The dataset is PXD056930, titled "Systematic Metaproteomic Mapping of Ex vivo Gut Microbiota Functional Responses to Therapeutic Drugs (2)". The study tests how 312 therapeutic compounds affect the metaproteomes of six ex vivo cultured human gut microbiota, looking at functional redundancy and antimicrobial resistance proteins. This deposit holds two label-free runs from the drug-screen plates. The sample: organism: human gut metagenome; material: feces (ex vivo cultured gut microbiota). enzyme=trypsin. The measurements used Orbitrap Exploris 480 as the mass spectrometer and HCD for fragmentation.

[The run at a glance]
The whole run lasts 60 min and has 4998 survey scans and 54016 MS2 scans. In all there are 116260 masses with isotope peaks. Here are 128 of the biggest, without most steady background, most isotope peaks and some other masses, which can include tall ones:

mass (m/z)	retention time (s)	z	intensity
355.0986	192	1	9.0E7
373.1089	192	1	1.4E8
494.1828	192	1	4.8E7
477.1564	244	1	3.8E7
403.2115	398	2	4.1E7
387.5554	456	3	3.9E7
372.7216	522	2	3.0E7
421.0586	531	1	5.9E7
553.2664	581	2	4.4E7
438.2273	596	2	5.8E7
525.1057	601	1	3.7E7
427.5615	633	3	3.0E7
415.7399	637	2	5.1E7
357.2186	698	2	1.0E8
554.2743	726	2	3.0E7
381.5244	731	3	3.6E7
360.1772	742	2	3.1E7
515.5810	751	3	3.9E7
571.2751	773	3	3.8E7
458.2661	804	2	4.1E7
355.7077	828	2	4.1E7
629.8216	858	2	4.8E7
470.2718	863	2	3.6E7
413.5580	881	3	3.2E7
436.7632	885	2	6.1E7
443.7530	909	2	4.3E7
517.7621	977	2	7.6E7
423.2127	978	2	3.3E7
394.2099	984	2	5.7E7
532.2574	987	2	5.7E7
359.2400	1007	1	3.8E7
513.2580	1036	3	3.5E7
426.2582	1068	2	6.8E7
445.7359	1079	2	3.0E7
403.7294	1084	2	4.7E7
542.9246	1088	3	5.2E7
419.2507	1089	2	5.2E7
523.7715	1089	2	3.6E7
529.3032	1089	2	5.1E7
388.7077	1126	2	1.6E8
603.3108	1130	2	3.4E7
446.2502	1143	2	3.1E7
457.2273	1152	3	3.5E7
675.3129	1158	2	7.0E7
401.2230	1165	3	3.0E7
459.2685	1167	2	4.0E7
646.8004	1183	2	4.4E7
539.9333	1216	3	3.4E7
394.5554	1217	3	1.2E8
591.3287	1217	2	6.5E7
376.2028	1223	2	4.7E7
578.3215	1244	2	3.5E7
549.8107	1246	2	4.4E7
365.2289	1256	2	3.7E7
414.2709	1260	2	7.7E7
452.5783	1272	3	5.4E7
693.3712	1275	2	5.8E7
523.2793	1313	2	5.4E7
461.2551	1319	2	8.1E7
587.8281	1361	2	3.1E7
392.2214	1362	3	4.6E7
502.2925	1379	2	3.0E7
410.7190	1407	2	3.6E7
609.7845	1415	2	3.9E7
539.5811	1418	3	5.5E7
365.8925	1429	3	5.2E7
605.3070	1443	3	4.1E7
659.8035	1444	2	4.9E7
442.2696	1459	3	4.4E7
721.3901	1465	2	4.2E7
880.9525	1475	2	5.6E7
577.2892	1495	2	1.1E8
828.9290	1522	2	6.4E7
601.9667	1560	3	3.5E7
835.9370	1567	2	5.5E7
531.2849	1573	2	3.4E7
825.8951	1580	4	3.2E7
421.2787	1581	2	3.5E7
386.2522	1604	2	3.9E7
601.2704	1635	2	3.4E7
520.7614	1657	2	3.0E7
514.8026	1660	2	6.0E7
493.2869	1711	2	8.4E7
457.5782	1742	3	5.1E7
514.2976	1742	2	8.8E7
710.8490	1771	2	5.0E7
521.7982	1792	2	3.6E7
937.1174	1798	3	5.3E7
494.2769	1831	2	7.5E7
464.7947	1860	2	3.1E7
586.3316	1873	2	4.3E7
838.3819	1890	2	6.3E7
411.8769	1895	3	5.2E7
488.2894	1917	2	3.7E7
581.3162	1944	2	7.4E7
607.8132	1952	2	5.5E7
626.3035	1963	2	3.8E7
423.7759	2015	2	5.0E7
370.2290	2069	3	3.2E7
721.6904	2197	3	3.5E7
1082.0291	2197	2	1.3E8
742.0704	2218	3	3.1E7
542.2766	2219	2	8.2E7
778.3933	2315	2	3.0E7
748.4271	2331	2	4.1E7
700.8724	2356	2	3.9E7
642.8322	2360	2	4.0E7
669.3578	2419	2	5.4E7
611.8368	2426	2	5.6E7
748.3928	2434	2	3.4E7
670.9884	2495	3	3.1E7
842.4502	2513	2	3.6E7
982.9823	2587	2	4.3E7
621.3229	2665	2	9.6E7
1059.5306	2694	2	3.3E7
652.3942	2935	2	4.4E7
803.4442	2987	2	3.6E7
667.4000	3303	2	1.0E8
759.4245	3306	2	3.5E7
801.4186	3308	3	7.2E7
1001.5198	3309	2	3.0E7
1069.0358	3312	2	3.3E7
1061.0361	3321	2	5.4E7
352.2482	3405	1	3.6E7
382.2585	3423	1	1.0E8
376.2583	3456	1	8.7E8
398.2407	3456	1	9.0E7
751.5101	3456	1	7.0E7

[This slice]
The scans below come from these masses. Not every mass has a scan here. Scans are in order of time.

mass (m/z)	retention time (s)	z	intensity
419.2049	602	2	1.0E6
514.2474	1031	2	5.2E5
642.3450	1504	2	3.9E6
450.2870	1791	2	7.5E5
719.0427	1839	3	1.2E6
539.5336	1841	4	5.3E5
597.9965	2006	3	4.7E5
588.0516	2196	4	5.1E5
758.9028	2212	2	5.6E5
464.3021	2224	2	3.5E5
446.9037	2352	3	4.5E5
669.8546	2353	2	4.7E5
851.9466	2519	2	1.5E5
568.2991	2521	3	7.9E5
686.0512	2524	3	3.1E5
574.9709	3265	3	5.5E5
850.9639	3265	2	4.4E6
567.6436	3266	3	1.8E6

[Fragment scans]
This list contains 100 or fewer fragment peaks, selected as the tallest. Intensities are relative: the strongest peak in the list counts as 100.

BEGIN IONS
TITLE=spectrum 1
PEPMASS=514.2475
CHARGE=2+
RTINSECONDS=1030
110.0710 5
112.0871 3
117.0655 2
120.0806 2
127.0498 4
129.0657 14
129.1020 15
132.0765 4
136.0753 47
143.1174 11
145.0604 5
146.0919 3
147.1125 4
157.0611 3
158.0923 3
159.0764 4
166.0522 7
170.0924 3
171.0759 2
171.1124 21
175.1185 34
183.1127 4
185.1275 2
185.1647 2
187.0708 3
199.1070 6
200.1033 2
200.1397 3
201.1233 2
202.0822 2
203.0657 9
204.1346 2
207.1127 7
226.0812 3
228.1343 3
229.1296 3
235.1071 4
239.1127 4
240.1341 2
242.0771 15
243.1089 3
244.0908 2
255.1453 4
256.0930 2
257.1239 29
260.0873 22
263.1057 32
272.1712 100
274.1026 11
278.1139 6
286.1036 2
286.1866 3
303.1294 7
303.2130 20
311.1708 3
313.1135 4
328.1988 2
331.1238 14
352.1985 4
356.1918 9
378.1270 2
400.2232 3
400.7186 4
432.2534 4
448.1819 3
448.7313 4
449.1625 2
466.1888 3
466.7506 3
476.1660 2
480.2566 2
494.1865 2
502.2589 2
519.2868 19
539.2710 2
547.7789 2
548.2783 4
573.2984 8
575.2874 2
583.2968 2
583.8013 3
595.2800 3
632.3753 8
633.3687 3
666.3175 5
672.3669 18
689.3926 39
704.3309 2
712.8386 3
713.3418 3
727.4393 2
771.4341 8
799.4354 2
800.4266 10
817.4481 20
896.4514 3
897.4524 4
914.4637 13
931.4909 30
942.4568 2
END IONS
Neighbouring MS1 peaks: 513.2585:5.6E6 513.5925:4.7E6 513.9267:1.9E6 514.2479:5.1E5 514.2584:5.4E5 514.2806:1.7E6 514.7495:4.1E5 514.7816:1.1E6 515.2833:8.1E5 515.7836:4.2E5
Explained peaks:
y1 166.0522
y2 263.1057
b2 239.1127
b3 352.1985
b4 480.2566
b5 595.2800
b6 666.3175
y2-CH4SO 199.1070
imm H 110.0710
Candidate peptides:
#1 THLQDAVPM[Oxidation]	moderate, 80%

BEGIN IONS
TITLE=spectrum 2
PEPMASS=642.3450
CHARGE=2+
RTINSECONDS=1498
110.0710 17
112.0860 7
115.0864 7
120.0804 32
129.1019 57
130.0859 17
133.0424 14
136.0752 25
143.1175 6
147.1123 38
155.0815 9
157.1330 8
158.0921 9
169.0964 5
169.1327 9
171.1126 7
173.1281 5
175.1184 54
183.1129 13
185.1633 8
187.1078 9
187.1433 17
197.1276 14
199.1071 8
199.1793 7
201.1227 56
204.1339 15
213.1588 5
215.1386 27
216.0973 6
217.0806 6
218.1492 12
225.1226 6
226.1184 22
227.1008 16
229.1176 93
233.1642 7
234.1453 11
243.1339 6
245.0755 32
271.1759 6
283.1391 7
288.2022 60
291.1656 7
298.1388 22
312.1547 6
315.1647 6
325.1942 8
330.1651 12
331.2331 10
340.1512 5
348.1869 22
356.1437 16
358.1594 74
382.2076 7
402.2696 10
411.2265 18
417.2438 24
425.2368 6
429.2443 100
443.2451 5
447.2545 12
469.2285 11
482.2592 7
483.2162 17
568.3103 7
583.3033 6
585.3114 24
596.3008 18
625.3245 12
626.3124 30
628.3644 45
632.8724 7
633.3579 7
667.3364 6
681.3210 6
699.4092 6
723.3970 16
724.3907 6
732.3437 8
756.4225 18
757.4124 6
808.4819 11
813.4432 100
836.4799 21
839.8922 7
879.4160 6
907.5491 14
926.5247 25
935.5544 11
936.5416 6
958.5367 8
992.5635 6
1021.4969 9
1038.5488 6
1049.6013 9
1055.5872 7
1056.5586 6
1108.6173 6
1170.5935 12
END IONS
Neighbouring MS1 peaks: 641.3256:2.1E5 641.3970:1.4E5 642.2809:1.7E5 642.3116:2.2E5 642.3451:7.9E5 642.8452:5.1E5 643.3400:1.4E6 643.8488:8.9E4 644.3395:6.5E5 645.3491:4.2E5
Explained peaks:
y1 147.1123
y2 218.1492
y3 331.2331
y4 402.2696
y6 628.3644
y8 756.4225
y9 813.4432
y10 926.5247
y12 1170.5935
b2 229.1176
b3 358.1594
y1-H2O 129.1019
y1-NH3 130.0859
y11-NH3 1038.5488
b3-H2O 340.1512
a2 201.1227
a3 330.1651
internal GAP 226.1184
internal GGAP 283.1391
internal APE 298.1388
internal PEAIA 482.2592
Candidate peptides:
#1 IDEIGGAPEAIAK	very high, 99%

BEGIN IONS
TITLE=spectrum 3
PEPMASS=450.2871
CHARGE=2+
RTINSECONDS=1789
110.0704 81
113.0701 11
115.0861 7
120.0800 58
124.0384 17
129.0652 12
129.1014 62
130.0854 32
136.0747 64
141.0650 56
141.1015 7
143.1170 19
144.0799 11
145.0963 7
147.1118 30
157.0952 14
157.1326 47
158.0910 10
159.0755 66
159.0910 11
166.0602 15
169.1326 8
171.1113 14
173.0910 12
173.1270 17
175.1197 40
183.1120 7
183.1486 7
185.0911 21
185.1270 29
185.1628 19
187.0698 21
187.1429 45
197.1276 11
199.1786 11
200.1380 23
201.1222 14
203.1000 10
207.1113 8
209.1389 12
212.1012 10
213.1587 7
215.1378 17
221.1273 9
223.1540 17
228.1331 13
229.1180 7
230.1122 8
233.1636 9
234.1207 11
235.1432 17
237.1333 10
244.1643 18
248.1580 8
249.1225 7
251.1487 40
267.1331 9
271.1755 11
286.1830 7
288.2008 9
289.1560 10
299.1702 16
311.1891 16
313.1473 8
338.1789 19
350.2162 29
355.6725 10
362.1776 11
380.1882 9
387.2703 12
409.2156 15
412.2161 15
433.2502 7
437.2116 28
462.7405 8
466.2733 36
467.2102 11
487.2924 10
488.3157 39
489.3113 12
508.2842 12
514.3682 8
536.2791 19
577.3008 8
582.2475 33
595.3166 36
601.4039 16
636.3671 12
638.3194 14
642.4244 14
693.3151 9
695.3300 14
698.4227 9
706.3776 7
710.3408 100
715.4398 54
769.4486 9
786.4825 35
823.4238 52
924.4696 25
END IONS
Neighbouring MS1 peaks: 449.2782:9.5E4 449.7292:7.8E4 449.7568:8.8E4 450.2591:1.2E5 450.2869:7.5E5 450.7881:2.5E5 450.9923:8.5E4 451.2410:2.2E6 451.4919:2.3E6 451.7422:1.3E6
Explained peaks:
y1 175.1197
y2 288.2008
y3 387.2703
y4 488.3157
y5 601.4039
y6 715.4398
y7 786.4825
b2 185.1270
b3 299.1702
y1-NH3 158.0910
y6-NH3 698.4227
y7-NH3 769.4486
a2 157.1326
a3 271.1755
Candidate peptides:
#1 LANLTVLR	very high, 98%
Probable second peptide in the scan: GELHVIGATTLDEYRK, charge 4, m/z 451.24; its peaks: y1 147.1118, b2 187.0698, b4 437.2116, y3 466.2733, b5 536.2791, y4 595.3166, y5 710.3408, y6 823.4238, y7 924.4696

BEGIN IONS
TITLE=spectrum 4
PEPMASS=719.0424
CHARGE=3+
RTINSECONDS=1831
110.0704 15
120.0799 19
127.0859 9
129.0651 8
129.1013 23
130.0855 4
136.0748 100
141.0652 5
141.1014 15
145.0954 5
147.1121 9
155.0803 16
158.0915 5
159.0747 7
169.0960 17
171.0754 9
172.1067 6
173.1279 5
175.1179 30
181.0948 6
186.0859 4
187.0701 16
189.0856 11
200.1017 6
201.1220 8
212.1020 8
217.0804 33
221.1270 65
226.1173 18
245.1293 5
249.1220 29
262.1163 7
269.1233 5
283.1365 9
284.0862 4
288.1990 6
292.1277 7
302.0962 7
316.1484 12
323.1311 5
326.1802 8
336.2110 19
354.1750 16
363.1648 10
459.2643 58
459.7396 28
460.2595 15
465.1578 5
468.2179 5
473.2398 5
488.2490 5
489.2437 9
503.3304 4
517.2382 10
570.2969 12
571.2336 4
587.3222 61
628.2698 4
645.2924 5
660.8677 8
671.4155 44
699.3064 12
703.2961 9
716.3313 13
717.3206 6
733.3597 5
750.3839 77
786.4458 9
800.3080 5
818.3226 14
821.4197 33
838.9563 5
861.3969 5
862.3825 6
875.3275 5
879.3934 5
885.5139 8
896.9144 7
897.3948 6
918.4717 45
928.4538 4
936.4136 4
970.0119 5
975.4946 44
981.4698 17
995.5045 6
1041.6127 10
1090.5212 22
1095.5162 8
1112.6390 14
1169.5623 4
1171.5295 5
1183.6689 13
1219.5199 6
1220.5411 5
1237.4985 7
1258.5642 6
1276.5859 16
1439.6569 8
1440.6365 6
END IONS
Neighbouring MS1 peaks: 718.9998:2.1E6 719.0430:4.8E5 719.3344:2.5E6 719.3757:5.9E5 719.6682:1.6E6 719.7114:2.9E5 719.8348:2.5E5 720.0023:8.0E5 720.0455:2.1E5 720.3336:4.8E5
Explained peaks:
y1 175.1179
y4 503.3304
y6 671.4155
y6++ 336.2110
y7 786.4458
y8 885.5139
y10 1041.6127
y11 1112.6390
y12 1183.6689
y13++ 660.8677
y16++ 838.9563
y18++ 970.0119
b2 217.0804
b3 316.1484
b11 1171.5295
y1-NH3 158.0915
a2 189.0856
internal AAG 200.1017
imm H 110.0704
imm Y 136.0748
Candidate peptides:
#1 TDVYENLHAAGVVDPAKVTR	very high, 99%
Probable second peptide in the scan: TFNPGAGAYGEDGPAYQGNLR, charge 3, m/z 719.00; its peaks: b2 249.1220, y2 288.1990, b3 363.1648, y4 459.2643, b5 517.2382, y5 587.3222, b7 645.2924, b8 716.3313, y6 750.3839, y7 821.4197, b9 879.3934, y8 918.4717, b10 936.4136, y9 975.4946, y10 1090.5212, b13 1237.4985, y12 1276.5859

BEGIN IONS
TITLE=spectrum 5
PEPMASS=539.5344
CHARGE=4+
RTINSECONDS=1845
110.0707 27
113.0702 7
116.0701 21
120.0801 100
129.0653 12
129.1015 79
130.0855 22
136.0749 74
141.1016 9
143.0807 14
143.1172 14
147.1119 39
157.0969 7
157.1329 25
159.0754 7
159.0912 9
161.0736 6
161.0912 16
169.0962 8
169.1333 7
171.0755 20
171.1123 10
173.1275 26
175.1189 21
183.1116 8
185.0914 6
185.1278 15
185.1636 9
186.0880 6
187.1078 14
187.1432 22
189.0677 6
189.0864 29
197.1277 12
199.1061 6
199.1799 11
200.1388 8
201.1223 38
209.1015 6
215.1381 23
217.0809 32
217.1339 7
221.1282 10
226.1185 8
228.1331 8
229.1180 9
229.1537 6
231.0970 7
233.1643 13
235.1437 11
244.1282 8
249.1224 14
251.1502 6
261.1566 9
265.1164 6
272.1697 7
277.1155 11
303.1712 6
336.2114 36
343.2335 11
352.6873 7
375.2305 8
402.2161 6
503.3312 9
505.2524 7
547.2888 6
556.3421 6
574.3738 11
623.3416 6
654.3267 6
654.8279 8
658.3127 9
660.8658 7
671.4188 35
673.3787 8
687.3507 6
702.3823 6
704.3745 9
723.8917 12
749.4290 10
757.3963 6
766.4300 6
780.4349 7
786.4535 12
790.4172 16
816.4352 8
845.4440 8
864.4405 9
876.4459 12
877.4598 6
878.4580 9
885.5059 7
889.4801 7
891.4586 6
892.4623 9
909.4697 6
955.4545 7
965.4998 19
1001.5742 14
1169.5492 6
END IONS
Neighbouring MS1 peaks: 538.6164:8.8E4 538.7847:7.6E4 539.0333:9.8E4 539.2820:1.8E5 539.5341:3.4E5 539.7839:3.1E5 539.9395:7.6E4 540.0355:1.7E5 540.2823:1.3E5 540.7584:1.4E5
Same neutral mass as scan 4, at another charge and at about the same time. Shared peaks include scan 4's b2, y1, y4, y6, y6++, y7, y8 and y13++.
Explained peaks:
y1 175.1189
y3 375.2305
y4 503.3312
y5 574.3738
y6 671.4188
y6++ 336.2114
y7 786.4535
y8 885.5059
y13++ 660.8658
b2 217.0809
a2 189.0864
internal AGV 228.1331
imm H 110.0707
imm Y 136.0749
Candidate peptides:
#1 TDVYENLHAAGVVDPAKVTR	high, 90%

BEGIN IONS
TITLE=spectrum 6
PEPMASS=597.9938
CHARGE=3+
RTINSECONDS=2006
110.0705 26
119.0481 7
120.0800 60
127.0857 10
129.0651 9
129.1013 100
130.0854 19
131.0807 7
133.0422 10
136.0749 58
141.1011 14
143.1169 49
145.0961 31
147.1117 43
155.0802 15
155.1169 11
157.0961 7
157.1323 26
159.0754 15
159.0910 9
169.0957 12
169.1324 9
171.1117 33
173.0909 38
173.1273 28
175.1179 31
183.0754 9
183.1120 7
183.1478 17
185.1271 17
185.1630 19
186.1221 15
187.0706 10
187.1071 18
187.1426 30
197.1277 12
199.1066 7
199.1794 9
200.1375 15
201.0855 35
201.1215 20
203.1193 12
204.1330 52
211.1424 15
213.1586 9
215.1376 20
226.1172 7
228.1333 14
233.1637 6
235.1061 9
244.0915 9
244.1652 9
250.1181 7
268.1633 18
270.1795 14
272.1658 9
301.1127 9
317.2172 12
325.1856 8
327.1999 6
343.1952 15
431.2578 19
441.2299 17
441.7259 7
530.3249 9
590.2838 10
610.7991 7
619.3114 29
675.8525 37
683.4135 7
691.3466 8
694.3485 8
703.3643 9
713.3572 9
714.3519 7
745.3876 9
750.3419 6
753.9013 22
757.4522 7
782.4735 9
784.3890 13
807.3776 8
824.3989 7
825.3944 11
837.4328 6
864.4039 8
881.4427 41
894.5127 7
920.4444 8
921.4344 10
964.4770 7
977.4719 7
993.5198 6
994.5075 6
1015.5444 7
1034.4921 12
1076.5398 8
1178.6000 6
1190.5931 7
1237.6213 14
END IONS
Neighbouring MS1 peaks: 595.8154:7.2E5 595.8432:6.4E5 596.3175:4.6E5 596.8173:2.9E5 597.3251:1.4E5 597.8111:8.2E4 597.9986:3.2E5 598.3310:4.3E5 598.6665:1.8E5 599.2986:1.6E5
Explained peaks:
y1 147.1117
y2 204.1330
y3 317.2172
y4 431.2578
y5 530.3249
y7 757.4522
y8 894.5127
y12 1237.6213
y12++ 619.3114
y13++ 675.8525
y15++ 753.9013
b2 173.0909
b4 343.1952
y1-H2O 129.1013
y1-NH3 130.0854
y2-H2O 186.1221
y2-NH3 187.1071
y12-NH3++ 610.7991
y15-NH3++ 745.3876
b2-H2O 155.0802
b3-H2O 268.1633
b4-H2O 325.1856
a2 145.0961
internal IGV 270.1795
internal NLV 327.1999
imm H 110.0705
Candidate peptides:
#1 ATIGVIGNGDHNLVNIGK	very high, 99%

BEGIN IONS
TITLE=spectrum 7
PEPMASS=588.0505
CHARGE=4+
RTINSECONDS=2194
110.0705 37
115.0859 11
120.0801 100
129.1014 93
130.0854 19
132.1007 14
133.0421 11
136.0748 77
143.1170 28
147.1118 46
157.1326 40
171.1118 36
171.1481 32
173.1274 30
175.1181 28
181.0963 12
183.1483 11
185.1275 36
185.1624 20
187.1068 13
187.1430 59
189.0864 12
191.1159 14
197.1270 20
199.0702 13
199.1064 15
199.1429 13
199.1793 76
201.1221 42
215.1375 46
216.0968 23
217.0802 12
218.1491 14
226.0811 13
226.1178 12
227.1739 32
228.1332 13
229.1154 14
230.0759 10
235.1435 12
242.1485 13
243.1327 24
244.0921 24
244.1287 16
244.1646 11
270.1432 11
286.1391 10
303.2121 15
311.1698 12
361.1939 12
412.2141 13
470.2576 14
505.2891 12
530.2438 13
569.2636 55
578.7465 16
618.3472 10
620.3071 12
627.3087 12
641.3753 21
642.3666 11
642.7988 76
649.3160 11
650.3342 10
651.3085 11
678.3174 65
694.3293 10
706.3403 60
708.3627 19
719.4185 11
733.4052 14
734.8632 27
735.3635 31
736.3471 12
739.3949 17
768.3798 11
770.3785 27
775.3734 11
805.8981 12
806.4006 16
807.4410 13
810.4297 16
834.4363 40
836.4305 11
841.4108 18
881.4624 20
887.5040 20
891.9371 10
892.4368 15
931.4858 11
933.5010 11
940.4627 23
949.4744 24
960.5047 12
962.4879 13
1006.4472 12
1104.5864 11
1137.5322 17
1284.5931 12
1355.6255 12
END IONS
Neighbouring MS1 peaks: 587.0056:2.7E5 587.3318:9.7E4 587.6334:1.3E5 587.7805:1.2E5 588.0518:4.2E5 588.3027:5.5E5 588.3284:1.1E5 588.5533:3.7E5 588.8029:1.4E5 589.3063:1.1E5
Explained peaks:
y1 147.1118
y2 303.2121
y6 649.3160
y7 706.3403
y8 834.4363
y11 1137.5322
y11++ 569.2636
y12 1284.5931
y12++ 642.7988
y13 1355.6255
y13++ 678.3174
y14++ 734.8632
y15++ 770.3785
y16++ 805.8981
y17++ 841.4108
y18++ 891.9371
y19++ 940.4627
y19+++ 627.3087
b2 227.1739
b4 470.2576
b7 739.3949
b8 810.4297
b9 881.4624
y1-H2O 129.1014
y1-NH3 130.0854
a2 199.1793
internal TAA-H2O 226.1178
internal TAA 244.1287
internal PTA 270.1432
internal PTAAA 412.2141
imm F 120.0801
y14++ iso1 735.3635
y16++ iso1 806.4006
y18++ iso1 892.4368
Candidate peptides:
#1 IINEPTAAALAFGMDKGGSSDRK	very high, 99%

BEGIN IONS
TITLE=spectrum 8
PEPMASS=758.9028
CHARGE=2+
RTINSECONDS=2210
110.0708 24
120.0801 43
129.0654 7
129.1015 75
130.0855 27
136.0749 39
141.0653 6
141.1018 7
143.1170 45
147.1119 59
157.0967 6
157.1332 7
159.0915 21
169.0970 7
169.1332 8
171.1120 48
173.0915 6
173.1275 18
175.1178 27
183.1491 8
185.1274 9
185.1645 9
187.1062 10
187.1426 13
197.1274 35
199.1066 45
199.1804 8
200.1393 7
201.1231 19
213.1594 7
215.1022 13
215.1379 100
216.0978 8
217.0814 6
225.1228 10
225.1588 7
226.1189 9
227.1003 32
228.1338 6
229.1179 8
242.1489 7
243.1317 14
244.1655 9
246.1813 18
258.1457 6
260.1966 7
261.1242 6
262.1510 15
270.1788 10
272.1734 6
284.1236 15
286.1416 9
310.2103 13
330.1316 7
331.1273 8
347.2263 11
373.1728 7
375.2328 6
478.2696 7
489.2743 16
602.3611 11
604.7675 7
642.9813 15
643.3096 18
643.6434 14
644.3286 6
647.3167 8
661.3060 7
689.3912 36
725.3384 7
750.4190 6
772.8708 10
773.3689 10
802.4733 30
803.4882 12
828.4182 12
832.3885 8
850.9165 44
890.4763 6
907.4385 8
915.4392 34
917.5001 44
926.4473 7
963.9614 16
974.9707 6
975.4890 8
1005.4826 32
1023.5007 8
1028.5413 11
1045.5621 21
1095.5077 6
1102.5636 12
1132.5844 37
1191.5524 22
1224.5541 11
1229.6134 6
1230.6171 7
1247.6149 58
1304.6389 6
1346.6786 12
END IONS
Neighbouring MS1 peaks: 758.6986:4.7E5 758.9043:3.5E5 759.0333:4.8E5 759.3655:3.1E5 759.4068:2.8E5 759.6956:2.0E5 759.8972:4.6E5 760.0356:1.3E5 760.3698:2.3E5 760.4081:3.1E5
Explained peaks:
y1 175.1178
y2 262.1510
y3 375.2328
y4 489.2743
y5 602.3611
y6 689.3912
y7 802.4733
y8 917.5001
y9 1045.5621
y10 1132.5844
y11 1247.6149
y12 1346.6786
b2 171.1120
b3 270.1788
b8 828.4182
b9 915.4392
y9-NH3 1028.5413
y11-H2O 1229.6134
a2 143.1170
y11-H2O iso1 1230.6171
Candidate peptides:
#1 GIVDSQDLSLNISR	very high, 99%

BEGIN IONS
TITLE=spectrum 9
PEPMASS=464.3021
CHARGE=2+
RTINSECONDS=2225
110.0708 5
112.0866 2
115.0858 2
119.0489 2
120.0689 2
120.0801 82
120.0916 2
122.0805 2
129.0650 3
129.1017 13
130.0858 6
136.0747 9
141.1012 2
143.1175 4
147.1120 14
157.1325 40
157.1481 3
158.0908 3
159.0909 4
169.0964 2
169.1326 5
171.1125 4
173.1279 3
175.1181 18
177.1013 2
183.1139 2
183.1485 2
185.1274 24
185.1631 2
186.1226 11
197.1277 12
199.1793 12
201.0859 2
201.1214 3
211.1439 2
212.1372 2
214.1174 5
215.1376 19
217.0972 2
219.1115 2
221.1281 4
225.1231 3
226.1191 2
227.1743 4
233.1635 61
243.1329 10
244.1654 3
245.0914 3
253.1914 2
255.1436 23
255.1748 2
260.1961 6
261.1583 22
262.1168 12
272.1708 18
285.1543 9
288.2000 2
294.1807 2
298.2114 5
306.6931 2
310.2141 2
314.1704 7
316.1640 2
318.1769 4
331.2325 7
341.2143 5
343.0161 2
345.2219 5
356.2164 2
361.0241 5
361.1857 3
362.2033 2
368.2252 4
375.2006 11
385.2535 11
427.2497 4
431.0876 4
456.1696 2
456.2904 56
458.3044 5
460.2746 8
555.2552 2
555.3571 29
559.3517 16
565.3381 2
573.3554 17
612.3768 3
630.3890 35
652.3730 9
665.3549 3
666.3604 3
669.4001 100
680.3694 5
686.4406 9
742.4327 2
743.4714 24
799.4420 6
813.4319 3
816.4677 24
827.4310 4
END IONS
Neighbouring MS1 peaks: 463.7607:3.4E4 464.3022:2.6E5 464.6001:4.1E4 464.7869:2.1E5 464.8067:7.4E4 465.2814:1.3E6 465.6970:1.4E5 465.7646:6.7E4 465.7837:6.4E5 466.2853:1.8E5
Explained peaks:
y1 175.1181
y2 288.2000
y3 345.2219
y4 458.3044
y5 559.3517
y6 630.3890
y7 743.4714
b2 185.1274
b3 298.2114
y1-NH3 158.0908
y6-H2O 612.3768
y6-H2O++ 306.6931
a2 157.1325
imm R-NH3 112.0866
Candidate peptides:
#1 ALIATLGLR	very high, 98%

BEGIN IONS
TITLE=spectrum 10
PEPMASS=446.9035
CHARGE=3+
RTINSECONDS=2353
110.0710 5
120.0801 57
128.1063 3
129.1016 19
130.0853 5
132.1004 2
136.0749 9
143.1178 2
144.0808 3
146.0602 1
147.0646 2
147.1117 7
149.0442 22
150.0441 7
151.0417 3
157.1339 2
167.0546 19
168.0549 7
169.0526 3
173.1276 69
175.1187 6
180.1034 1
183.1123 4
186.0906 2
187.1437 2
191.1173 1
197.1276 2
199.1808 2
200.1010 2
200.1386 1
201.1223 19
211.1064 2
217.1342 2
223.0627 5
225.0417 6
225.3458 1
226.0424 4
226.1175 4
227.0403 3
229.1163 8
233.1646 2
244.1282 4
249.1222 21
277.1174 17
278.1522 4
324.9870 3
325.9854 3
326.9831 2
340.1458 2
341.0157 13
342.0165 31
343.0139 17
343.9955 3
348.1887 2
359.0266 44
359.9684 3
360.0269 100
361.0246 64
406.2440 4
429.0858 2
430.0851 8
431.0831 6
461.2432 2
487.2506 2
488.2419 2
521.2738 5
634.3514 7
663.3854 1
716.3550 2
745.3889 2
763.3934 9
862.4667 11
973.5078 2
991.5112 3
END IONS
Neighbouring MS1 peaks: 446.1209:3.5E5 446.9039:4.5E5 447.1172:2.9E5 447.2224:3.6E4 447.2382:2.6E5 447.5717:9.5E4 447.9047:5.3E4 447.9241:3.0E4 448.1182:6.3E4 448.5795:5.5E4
Explained peaks:
y1 147.1117
y2 278.1522
y3 406.2440
y4 521.2738
y5 634.3514
y6 763.3934
y7 862.4667
y8 991.5112
b2 201.1223
b3 348.1887
y1-H2O 129.1016
y1-NH3 130.0853
y6-H2O 745.3889
y8-H2O 973.5078
y8-H2O++ 487.2506
b2-H2O 183.1123
a2 173.1276
imm F 120.0801
Candidate peptides:
#1 SLFEVEIDKMK	very high, 99%

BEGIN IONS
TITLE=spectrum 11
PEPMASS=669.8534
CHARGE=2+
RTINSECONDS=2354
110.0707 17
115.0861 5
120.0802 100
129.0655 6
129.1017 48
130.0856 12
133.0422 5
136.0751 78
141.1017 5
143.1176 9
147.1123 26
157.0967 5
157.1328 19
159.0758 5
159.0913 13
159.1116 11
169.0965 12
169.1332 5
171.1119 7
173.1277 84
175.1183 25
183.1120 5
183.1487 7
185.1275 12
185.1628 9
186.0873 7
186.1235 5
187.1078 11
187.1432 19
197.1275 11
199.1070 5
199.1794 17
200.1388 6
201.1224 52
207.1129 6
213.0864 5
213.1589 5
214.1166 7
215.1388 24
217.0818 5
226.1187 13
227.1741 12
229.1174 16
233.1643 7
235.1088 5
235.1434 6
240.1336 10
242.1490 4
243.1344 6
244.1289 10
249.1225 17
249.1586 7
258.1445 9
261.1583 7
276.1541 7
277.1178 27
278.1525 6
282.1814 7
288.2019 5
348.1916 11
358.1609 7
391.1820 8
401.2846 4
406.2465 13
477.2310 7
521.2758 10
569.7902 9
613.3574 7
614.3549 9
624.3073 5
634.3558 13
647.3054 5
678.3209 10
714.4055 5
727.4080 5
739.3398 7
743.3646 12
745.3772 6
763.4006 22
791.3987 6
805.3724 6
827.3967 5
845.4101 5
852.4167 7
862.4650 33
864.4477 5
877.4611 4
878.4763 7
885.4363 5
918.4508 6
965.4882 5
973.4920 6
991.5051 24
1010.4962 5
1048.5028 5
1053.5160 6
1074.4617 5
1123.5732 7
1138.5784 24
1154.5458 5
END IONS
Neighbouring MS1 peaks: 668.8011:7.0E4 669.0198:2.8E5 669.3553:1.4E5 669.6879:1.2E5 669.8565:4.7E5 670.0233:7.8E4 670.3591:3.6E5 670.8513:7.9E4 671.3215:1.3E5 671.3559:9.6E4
The same neutral mass as scan 10, at another charge and at about the same time. Recurring here: that scan's y1, y2, y3, y4, y5, y6, y7 and y8.
Explained peaks:
y1 147.1123
y2 278.1525
y3 406.2465
y4 521.2758
y5 634.3558
y6 763.4006
y7 862.4650
y8 991.5051
y9 1138.5784
y9++ 569.7902
b2 201.1224
b3 348.1916
b4 477.2310
y1-H2O 129.1017
y1-NH3 130.0856
y8-H2O 973.4920
b2-H2O 183.1120
a2 173.1277
internal EVE 358.1609
imm F 120.0802
Candidate peptides:
#1 SLFEVEIDKMK	very high, 99%

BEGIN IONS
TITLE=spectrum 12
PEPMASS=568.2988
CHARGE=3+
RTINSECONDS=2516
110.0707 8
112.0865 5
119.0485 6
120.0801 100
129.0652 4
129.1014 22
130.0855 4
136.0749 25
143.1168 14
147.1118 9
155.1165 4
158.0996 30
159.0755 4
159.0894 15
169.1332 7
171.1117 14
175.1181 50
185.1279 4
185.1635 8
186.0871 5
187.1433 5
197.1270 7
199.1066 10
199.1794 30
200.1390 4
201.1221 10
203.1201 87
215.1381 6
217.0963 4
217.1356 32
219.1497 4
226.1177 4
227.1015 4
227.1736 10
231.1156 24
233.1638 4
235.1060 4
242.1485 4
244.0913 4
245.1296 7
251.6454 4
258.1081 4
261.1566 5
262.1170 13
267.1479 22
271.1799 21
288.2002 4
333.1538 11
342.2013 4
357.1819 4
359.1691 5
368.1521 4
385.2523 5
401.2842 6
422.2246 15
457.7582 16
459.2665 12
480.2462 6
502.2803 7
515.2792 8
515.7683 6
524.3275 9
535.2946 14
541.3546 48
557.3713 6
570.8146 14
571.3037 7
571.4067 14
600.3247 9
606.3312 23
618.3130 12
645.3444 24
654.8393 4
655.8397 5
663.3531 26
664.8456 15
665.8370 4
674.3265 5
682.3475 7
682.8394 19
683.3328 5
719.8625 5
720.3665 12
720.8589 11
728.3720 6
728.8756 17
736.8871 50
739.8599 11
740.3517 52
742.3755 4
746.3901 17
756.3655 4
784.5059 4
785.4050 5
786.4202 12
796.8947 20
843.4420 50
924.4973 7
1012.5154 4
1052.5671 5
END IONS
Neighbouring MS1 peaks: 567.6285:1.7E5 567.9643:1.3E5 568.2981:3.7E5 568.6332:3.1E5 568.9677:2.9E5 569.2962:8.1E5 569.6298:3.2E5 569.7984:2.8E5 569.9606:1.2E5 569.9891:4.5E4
Explained peaks:
y1 175.1181
y4 541.3546
y4++ 271.1799
y9++ 535.2946
y10++ 570.8146
y11++ 606.3312
y12++ 663.3531
y13++ 736.8871
y14++ 786.4202
b2 231.1156
y4-NH3 524.3275
y7-NH3 924.4973
y9-NH3 1052.5671
y12-NH3++ 654.8393
y13-NH3++ 728.3720
b14-NH3++ 756.3655
a2 203.1201
internal FNA 333.1538
imm R-NH3 112.0865
imm F 120.0801
imm W 159.0894
Candidate peptides:
#1 MVFNAAGAWVDPIRR	very high, 99%

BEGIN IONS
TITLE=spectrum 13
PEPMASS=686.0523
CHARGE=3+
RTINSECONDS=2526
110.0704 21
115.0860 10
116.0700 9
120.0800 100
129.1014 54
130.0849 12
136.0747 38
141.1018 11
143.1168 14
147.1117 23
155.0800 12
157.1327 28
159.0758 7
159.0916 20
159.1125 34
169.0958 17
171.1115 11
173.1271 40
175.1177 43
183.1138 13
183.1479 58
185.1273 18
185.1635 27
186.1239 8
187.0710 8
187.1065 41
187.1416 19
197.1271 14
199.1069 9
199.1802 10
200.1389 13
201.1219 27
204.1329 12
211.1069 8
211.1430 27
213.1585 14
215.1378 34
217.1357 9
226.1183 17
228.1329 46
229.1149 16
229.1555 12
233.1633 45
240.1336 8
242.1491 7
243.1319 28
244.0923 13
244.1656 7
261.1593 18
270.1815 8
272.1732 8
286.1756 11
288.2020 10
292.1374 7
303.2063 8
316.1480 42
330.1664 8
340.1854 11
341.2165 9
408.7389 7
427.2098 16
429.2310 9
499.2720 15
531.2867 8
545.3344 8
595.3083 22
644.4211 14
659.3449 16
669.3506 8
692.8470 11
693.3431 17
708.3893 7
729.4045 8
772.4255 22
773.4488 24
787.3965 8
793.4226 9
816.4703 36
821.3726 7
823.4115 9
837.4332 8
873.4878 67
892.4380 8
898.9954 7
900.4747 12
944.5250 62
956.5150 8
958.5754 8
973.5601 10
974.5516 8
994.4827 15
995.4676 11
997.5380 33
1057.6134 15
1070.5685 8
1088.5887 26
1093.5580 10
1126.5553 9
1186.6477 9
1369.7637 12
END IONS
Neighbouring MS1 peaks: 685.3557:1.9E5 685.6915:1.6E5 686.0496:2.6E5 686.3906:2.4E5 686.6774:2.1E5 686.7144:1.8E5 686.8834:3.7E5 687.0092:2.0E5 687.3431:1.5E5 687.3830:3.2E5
Explained peaks:
y1 147.1117
y2 204.1329
y3 303.2063
y5 545.3344
y7 773.4488
y9 973.5601
y10 1088.5887
y13 1369.7637
y15++ 793.4226
b2 261.1593
y1-H2O 129.1014
y1-NH3 130.0849
y2-H2O 186.1239
y2-NH3 187.1065
y3-NH3 286.1756
y10-H2O 1070.5685
b6-H2O 669.3506
a2 233.1633
internal IDS 316.1480
internal IES 330.1664
internal PIE 340.1854
internal IDSI 429.2310
internal PIESPA 595.3083
imm F 120.0800
Candidate peptides:
#1 IFPIESPAIDSIEVNKVGK	very high, 99%
Probable second peptide in the scan: ALLEFDDQEPQLQNEIR, charge 3, m/z 686.68; its peaks: y1 175.1177, b2 185.1273, y2 288.2020, y4 531.2867, y5 659.3449, y6 772.4255, y8 997.5380

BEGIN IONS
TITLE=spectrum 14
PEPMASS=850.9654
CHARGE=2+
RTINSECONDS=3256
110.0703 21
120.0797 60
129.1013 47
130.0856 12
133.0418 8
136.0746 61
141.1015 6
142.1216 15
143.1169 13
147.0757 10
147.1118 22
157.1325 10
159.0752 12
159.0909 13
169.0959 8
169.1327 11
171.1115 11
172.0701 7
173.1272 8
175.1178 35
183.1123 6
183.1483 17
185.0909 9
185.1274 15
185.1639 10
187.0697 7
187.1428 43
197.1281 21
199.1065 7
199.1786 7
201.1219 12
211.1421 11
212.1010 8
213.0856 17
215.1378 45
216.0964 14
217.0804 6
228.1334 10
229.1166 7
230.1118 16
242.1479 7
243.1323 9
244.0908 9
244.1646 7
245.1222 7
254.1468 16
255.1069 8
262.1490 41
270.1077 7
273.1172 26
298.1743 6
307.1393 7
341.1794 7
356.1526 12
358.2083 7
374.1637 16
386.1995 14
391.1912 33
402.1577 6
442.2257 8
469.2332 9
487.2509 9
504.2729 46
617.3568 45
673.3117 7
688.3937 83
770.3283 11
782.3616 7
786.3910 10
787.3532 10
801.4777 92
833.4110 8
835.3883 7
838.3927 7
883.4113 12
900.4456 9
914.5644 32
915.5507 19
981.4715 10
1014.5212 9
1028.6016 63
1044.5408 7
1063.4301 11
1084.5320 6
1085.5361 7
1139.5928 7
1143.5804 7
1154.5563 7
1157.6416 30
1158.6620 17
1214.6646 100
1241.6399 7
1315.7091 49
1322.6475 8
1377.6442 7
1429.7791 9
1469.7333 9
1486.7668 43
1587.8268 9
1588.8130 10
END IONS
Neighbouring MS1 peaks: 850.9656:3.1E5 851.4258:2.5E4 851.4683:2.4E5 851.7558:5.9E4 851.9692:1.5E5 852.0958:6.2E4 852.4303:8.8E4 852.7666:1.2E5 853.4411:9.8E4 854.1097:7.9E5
Explained peaks:
y1 175.1178
y2 262.1490
y3 391.1912
y4 504.2729
y5 617.3568
y6 688.3937
y7 801.4777
y8 914.5644
y9 1028.6016
y10 1157.6416
y11 1214.6646
y12 1315.7091
y14 1486.7668
y15 1587.8268
b2 215.1378
b4 386.1995
b5 487.2509
b7 673.3117
b8 787.3532
b9 900.4456
y2-NH3 245.1222
y3-NH3 374.1637
b2-H2O 197.1281
b3-H2O 254.1468
b5-H2O 469.2332
b8-NH3 770.3283
b9-NH3 883.4113
a2 187.1428
a3 244.1646
a4 358.2083
internal LA-CO 157.1325
internal TG 159.0752
internal GN 172.0701
internal LA 185.1274
internal GE 187.0697
internal NT 216.0964
internal ES 217.0804
internal NL 228.1334
internal LE 243.1323
internal EN 244.0908
internal TGN-H2O 255.1069
internal TGN 273.1172
internal NTGE 402.1577
Candidate peptides:
#1 ITGNTGENLLALLESR	very high, 99%

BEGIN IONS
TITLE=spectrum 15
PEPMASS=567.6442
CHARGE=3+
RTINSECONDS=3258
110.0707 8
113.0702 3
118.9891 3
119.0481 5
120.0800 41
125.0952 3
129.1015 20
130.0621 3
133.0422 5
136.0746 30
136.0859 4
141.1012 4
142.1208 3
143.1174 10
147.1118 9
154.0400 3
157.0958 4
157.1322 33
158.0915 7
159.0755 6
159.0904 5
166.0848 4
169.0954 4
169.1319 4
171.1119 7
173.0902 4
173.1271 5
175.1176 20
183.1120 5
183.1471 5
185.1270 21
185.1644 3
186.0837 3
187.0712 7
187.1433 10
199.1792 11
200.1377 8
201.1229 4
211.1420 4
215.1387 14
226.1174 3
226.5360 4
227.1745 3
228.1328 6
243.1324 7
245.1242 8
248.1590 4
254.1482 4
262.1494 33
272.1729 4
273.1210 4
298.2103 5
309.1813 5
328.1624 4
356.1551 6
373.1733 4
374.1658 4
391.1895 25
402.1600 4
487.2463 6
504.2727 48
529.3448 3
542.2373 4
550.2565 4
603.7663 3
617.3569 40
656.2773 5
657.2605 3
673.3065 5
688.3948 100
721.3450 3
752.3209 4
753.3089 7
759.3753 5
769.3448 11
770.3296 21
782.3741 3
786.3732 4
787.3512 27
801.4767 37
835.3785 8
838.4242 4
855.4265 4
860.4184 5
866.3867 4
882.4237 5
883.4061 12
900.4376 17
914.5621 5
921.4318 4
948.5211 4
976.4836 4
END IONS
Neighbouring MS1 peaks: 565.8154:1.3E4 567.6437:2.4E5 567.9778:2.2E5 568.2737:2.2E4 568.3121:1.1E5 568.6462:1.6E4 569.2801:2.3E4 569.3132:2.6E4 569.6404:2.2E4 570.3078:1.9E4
Same neutral mass as scan 14, in a different charge state and at about the same time. Recurring here: scan 14's y1, y2, y3, y4, y5, y6, y7 and y8.
Explained peaks:
y1 175.1176
y2 262.1494
y3 391.1895
y4 504.2727
y5 617.3569
y5++ 309.1813
y6 688.3948
y7 801.4767
y8 914.5621
b2 215.1387
b5 487.2463
b7 673.3065
b8 787.3512
b9 900.4376
y1-NH3 158.0915
y2-NH3 245.1242
y3-NH3 374.1658
b3-H2O 254.1482
b7-NH3 656.2773
b8-H2O 769.3448
b8-NH3 770.3296
b9-H2O 882.4237
b9-NH3 883.4061
a2 187.1433
internal LA-CO 157.1322
internal TG 159.0755
internal LA 185.1270
internal GE 187.0712
internal LL-CO 199.1792
internal NL-CO 200.1377
internal LL 227.1745
internal NL 228.1328
internal LE 243.1324
internal LLA 298.2103
internal NTGE 402.1600
Candidate peptides:
#1 ITGNTGENLLALLESR	very high, 99%

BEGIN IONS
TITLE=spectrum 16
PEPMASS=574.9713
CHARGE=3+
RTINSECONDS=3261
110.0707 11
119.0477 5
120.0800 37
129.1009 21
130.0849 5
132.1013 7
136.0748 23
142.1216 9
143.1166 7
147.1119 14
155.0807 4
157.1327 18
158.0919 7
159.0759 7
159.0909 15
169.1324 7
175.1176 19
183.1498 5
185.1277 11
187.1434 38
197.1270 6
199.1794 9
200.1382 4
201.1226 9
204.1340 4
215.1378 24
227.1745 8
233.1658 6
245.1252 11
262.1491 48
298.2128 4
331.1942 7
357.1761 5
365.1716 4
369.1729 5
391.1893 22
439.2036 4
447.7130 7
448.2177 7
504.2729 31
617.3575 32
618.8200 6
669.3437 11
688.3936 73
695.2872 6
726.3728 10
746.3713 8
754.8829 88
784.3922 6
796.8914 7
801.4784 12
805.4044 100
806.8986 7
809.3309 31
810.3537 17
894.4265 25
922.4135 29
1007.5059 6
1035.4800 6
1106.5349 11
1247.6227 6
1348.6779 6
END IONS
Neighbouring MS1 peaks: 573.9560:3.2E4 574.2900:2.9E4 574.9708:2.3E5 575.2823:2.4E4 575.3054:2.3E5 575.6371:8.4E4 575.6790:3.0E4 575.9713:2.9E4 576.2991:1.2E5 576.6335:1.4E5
Compared with scan 14, this peptide measures about 21.98 Da heavier. Shared peaks include scan 14's b2, y1, y2, y3, y4, y5, y6 and y7. Moved by the same mass: that scan's b7 to 695.2872, b8 to 809.3309, b9 to 922.4135.
Explained peaks:
y1 175.1176
y2 262.1491
y3 391.1893
y4 504.2729
y5 617.3575
y6 688.3936
y7 801.4784
y11++ 618.8200
y12++ 669.3437
y13++ 726.3728
y14++ 754.8829
y15++ 805.4044
b2 215.1378
b7 695.2872
b8 809.3309
b9 922.4135
b11 1106.5349
y1-NH3 158.0919
y2-NH3 245.1252
y14-NH3++ 746.3713
y15-NH3++ 796.8914
b2-H2O 197.1270
b4-NH3 369.1729
a2 187.1434
a9 894.4265
internal LA-CO 157.1327
internal TG 159.0759
internal LA 185.1277
internal LL-CO 199.1794
internal LL 227.1745
Candidate peptides:
#1 ITGNTGENLLALLESR with a sodium ion in place of a proton (+21.982 Da); the site is not settled	high, 90%

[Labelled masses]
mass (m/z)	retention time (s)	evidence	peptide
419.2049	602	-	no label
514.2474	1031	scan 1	THLQDAVPM[Oxidation] (uncertain)
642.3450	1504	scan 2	IDEIGGAPEAIAK
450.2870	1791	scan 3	LANLTVLR
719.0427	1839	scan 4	TDVYENLHAAGVVDPAKVTR
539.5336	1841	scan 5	TDVYENLHAAGVVDPAKVTR
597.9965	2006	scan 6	ATIGVIGNGDHNLVNIGK
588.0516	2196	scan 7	IINEPTAAALAFGMDKGGSSDRK
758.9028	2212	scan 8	GIVDSQDLSLNISR
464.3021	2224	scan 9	ALIATLGLR
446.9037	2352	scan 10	SLFEVEIDKMK
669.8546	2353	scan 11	SLFEVEIDKMK
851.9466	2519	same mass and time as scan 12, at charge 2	MVFNAAGAWVDPIRR
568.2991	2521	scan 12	MVFNAAGAWVDPIRR
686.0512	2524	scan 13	IFPIESPAIDSIEVNKVGK
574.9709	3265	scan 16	ITGNTGENLLALLESR, carrying a sodium ion in place of a proton (+21.982 Da) at an undetermined site
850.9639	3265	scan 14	ITGNTGENLLALLESR
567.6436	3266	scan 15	ITGNTGENLLALLESR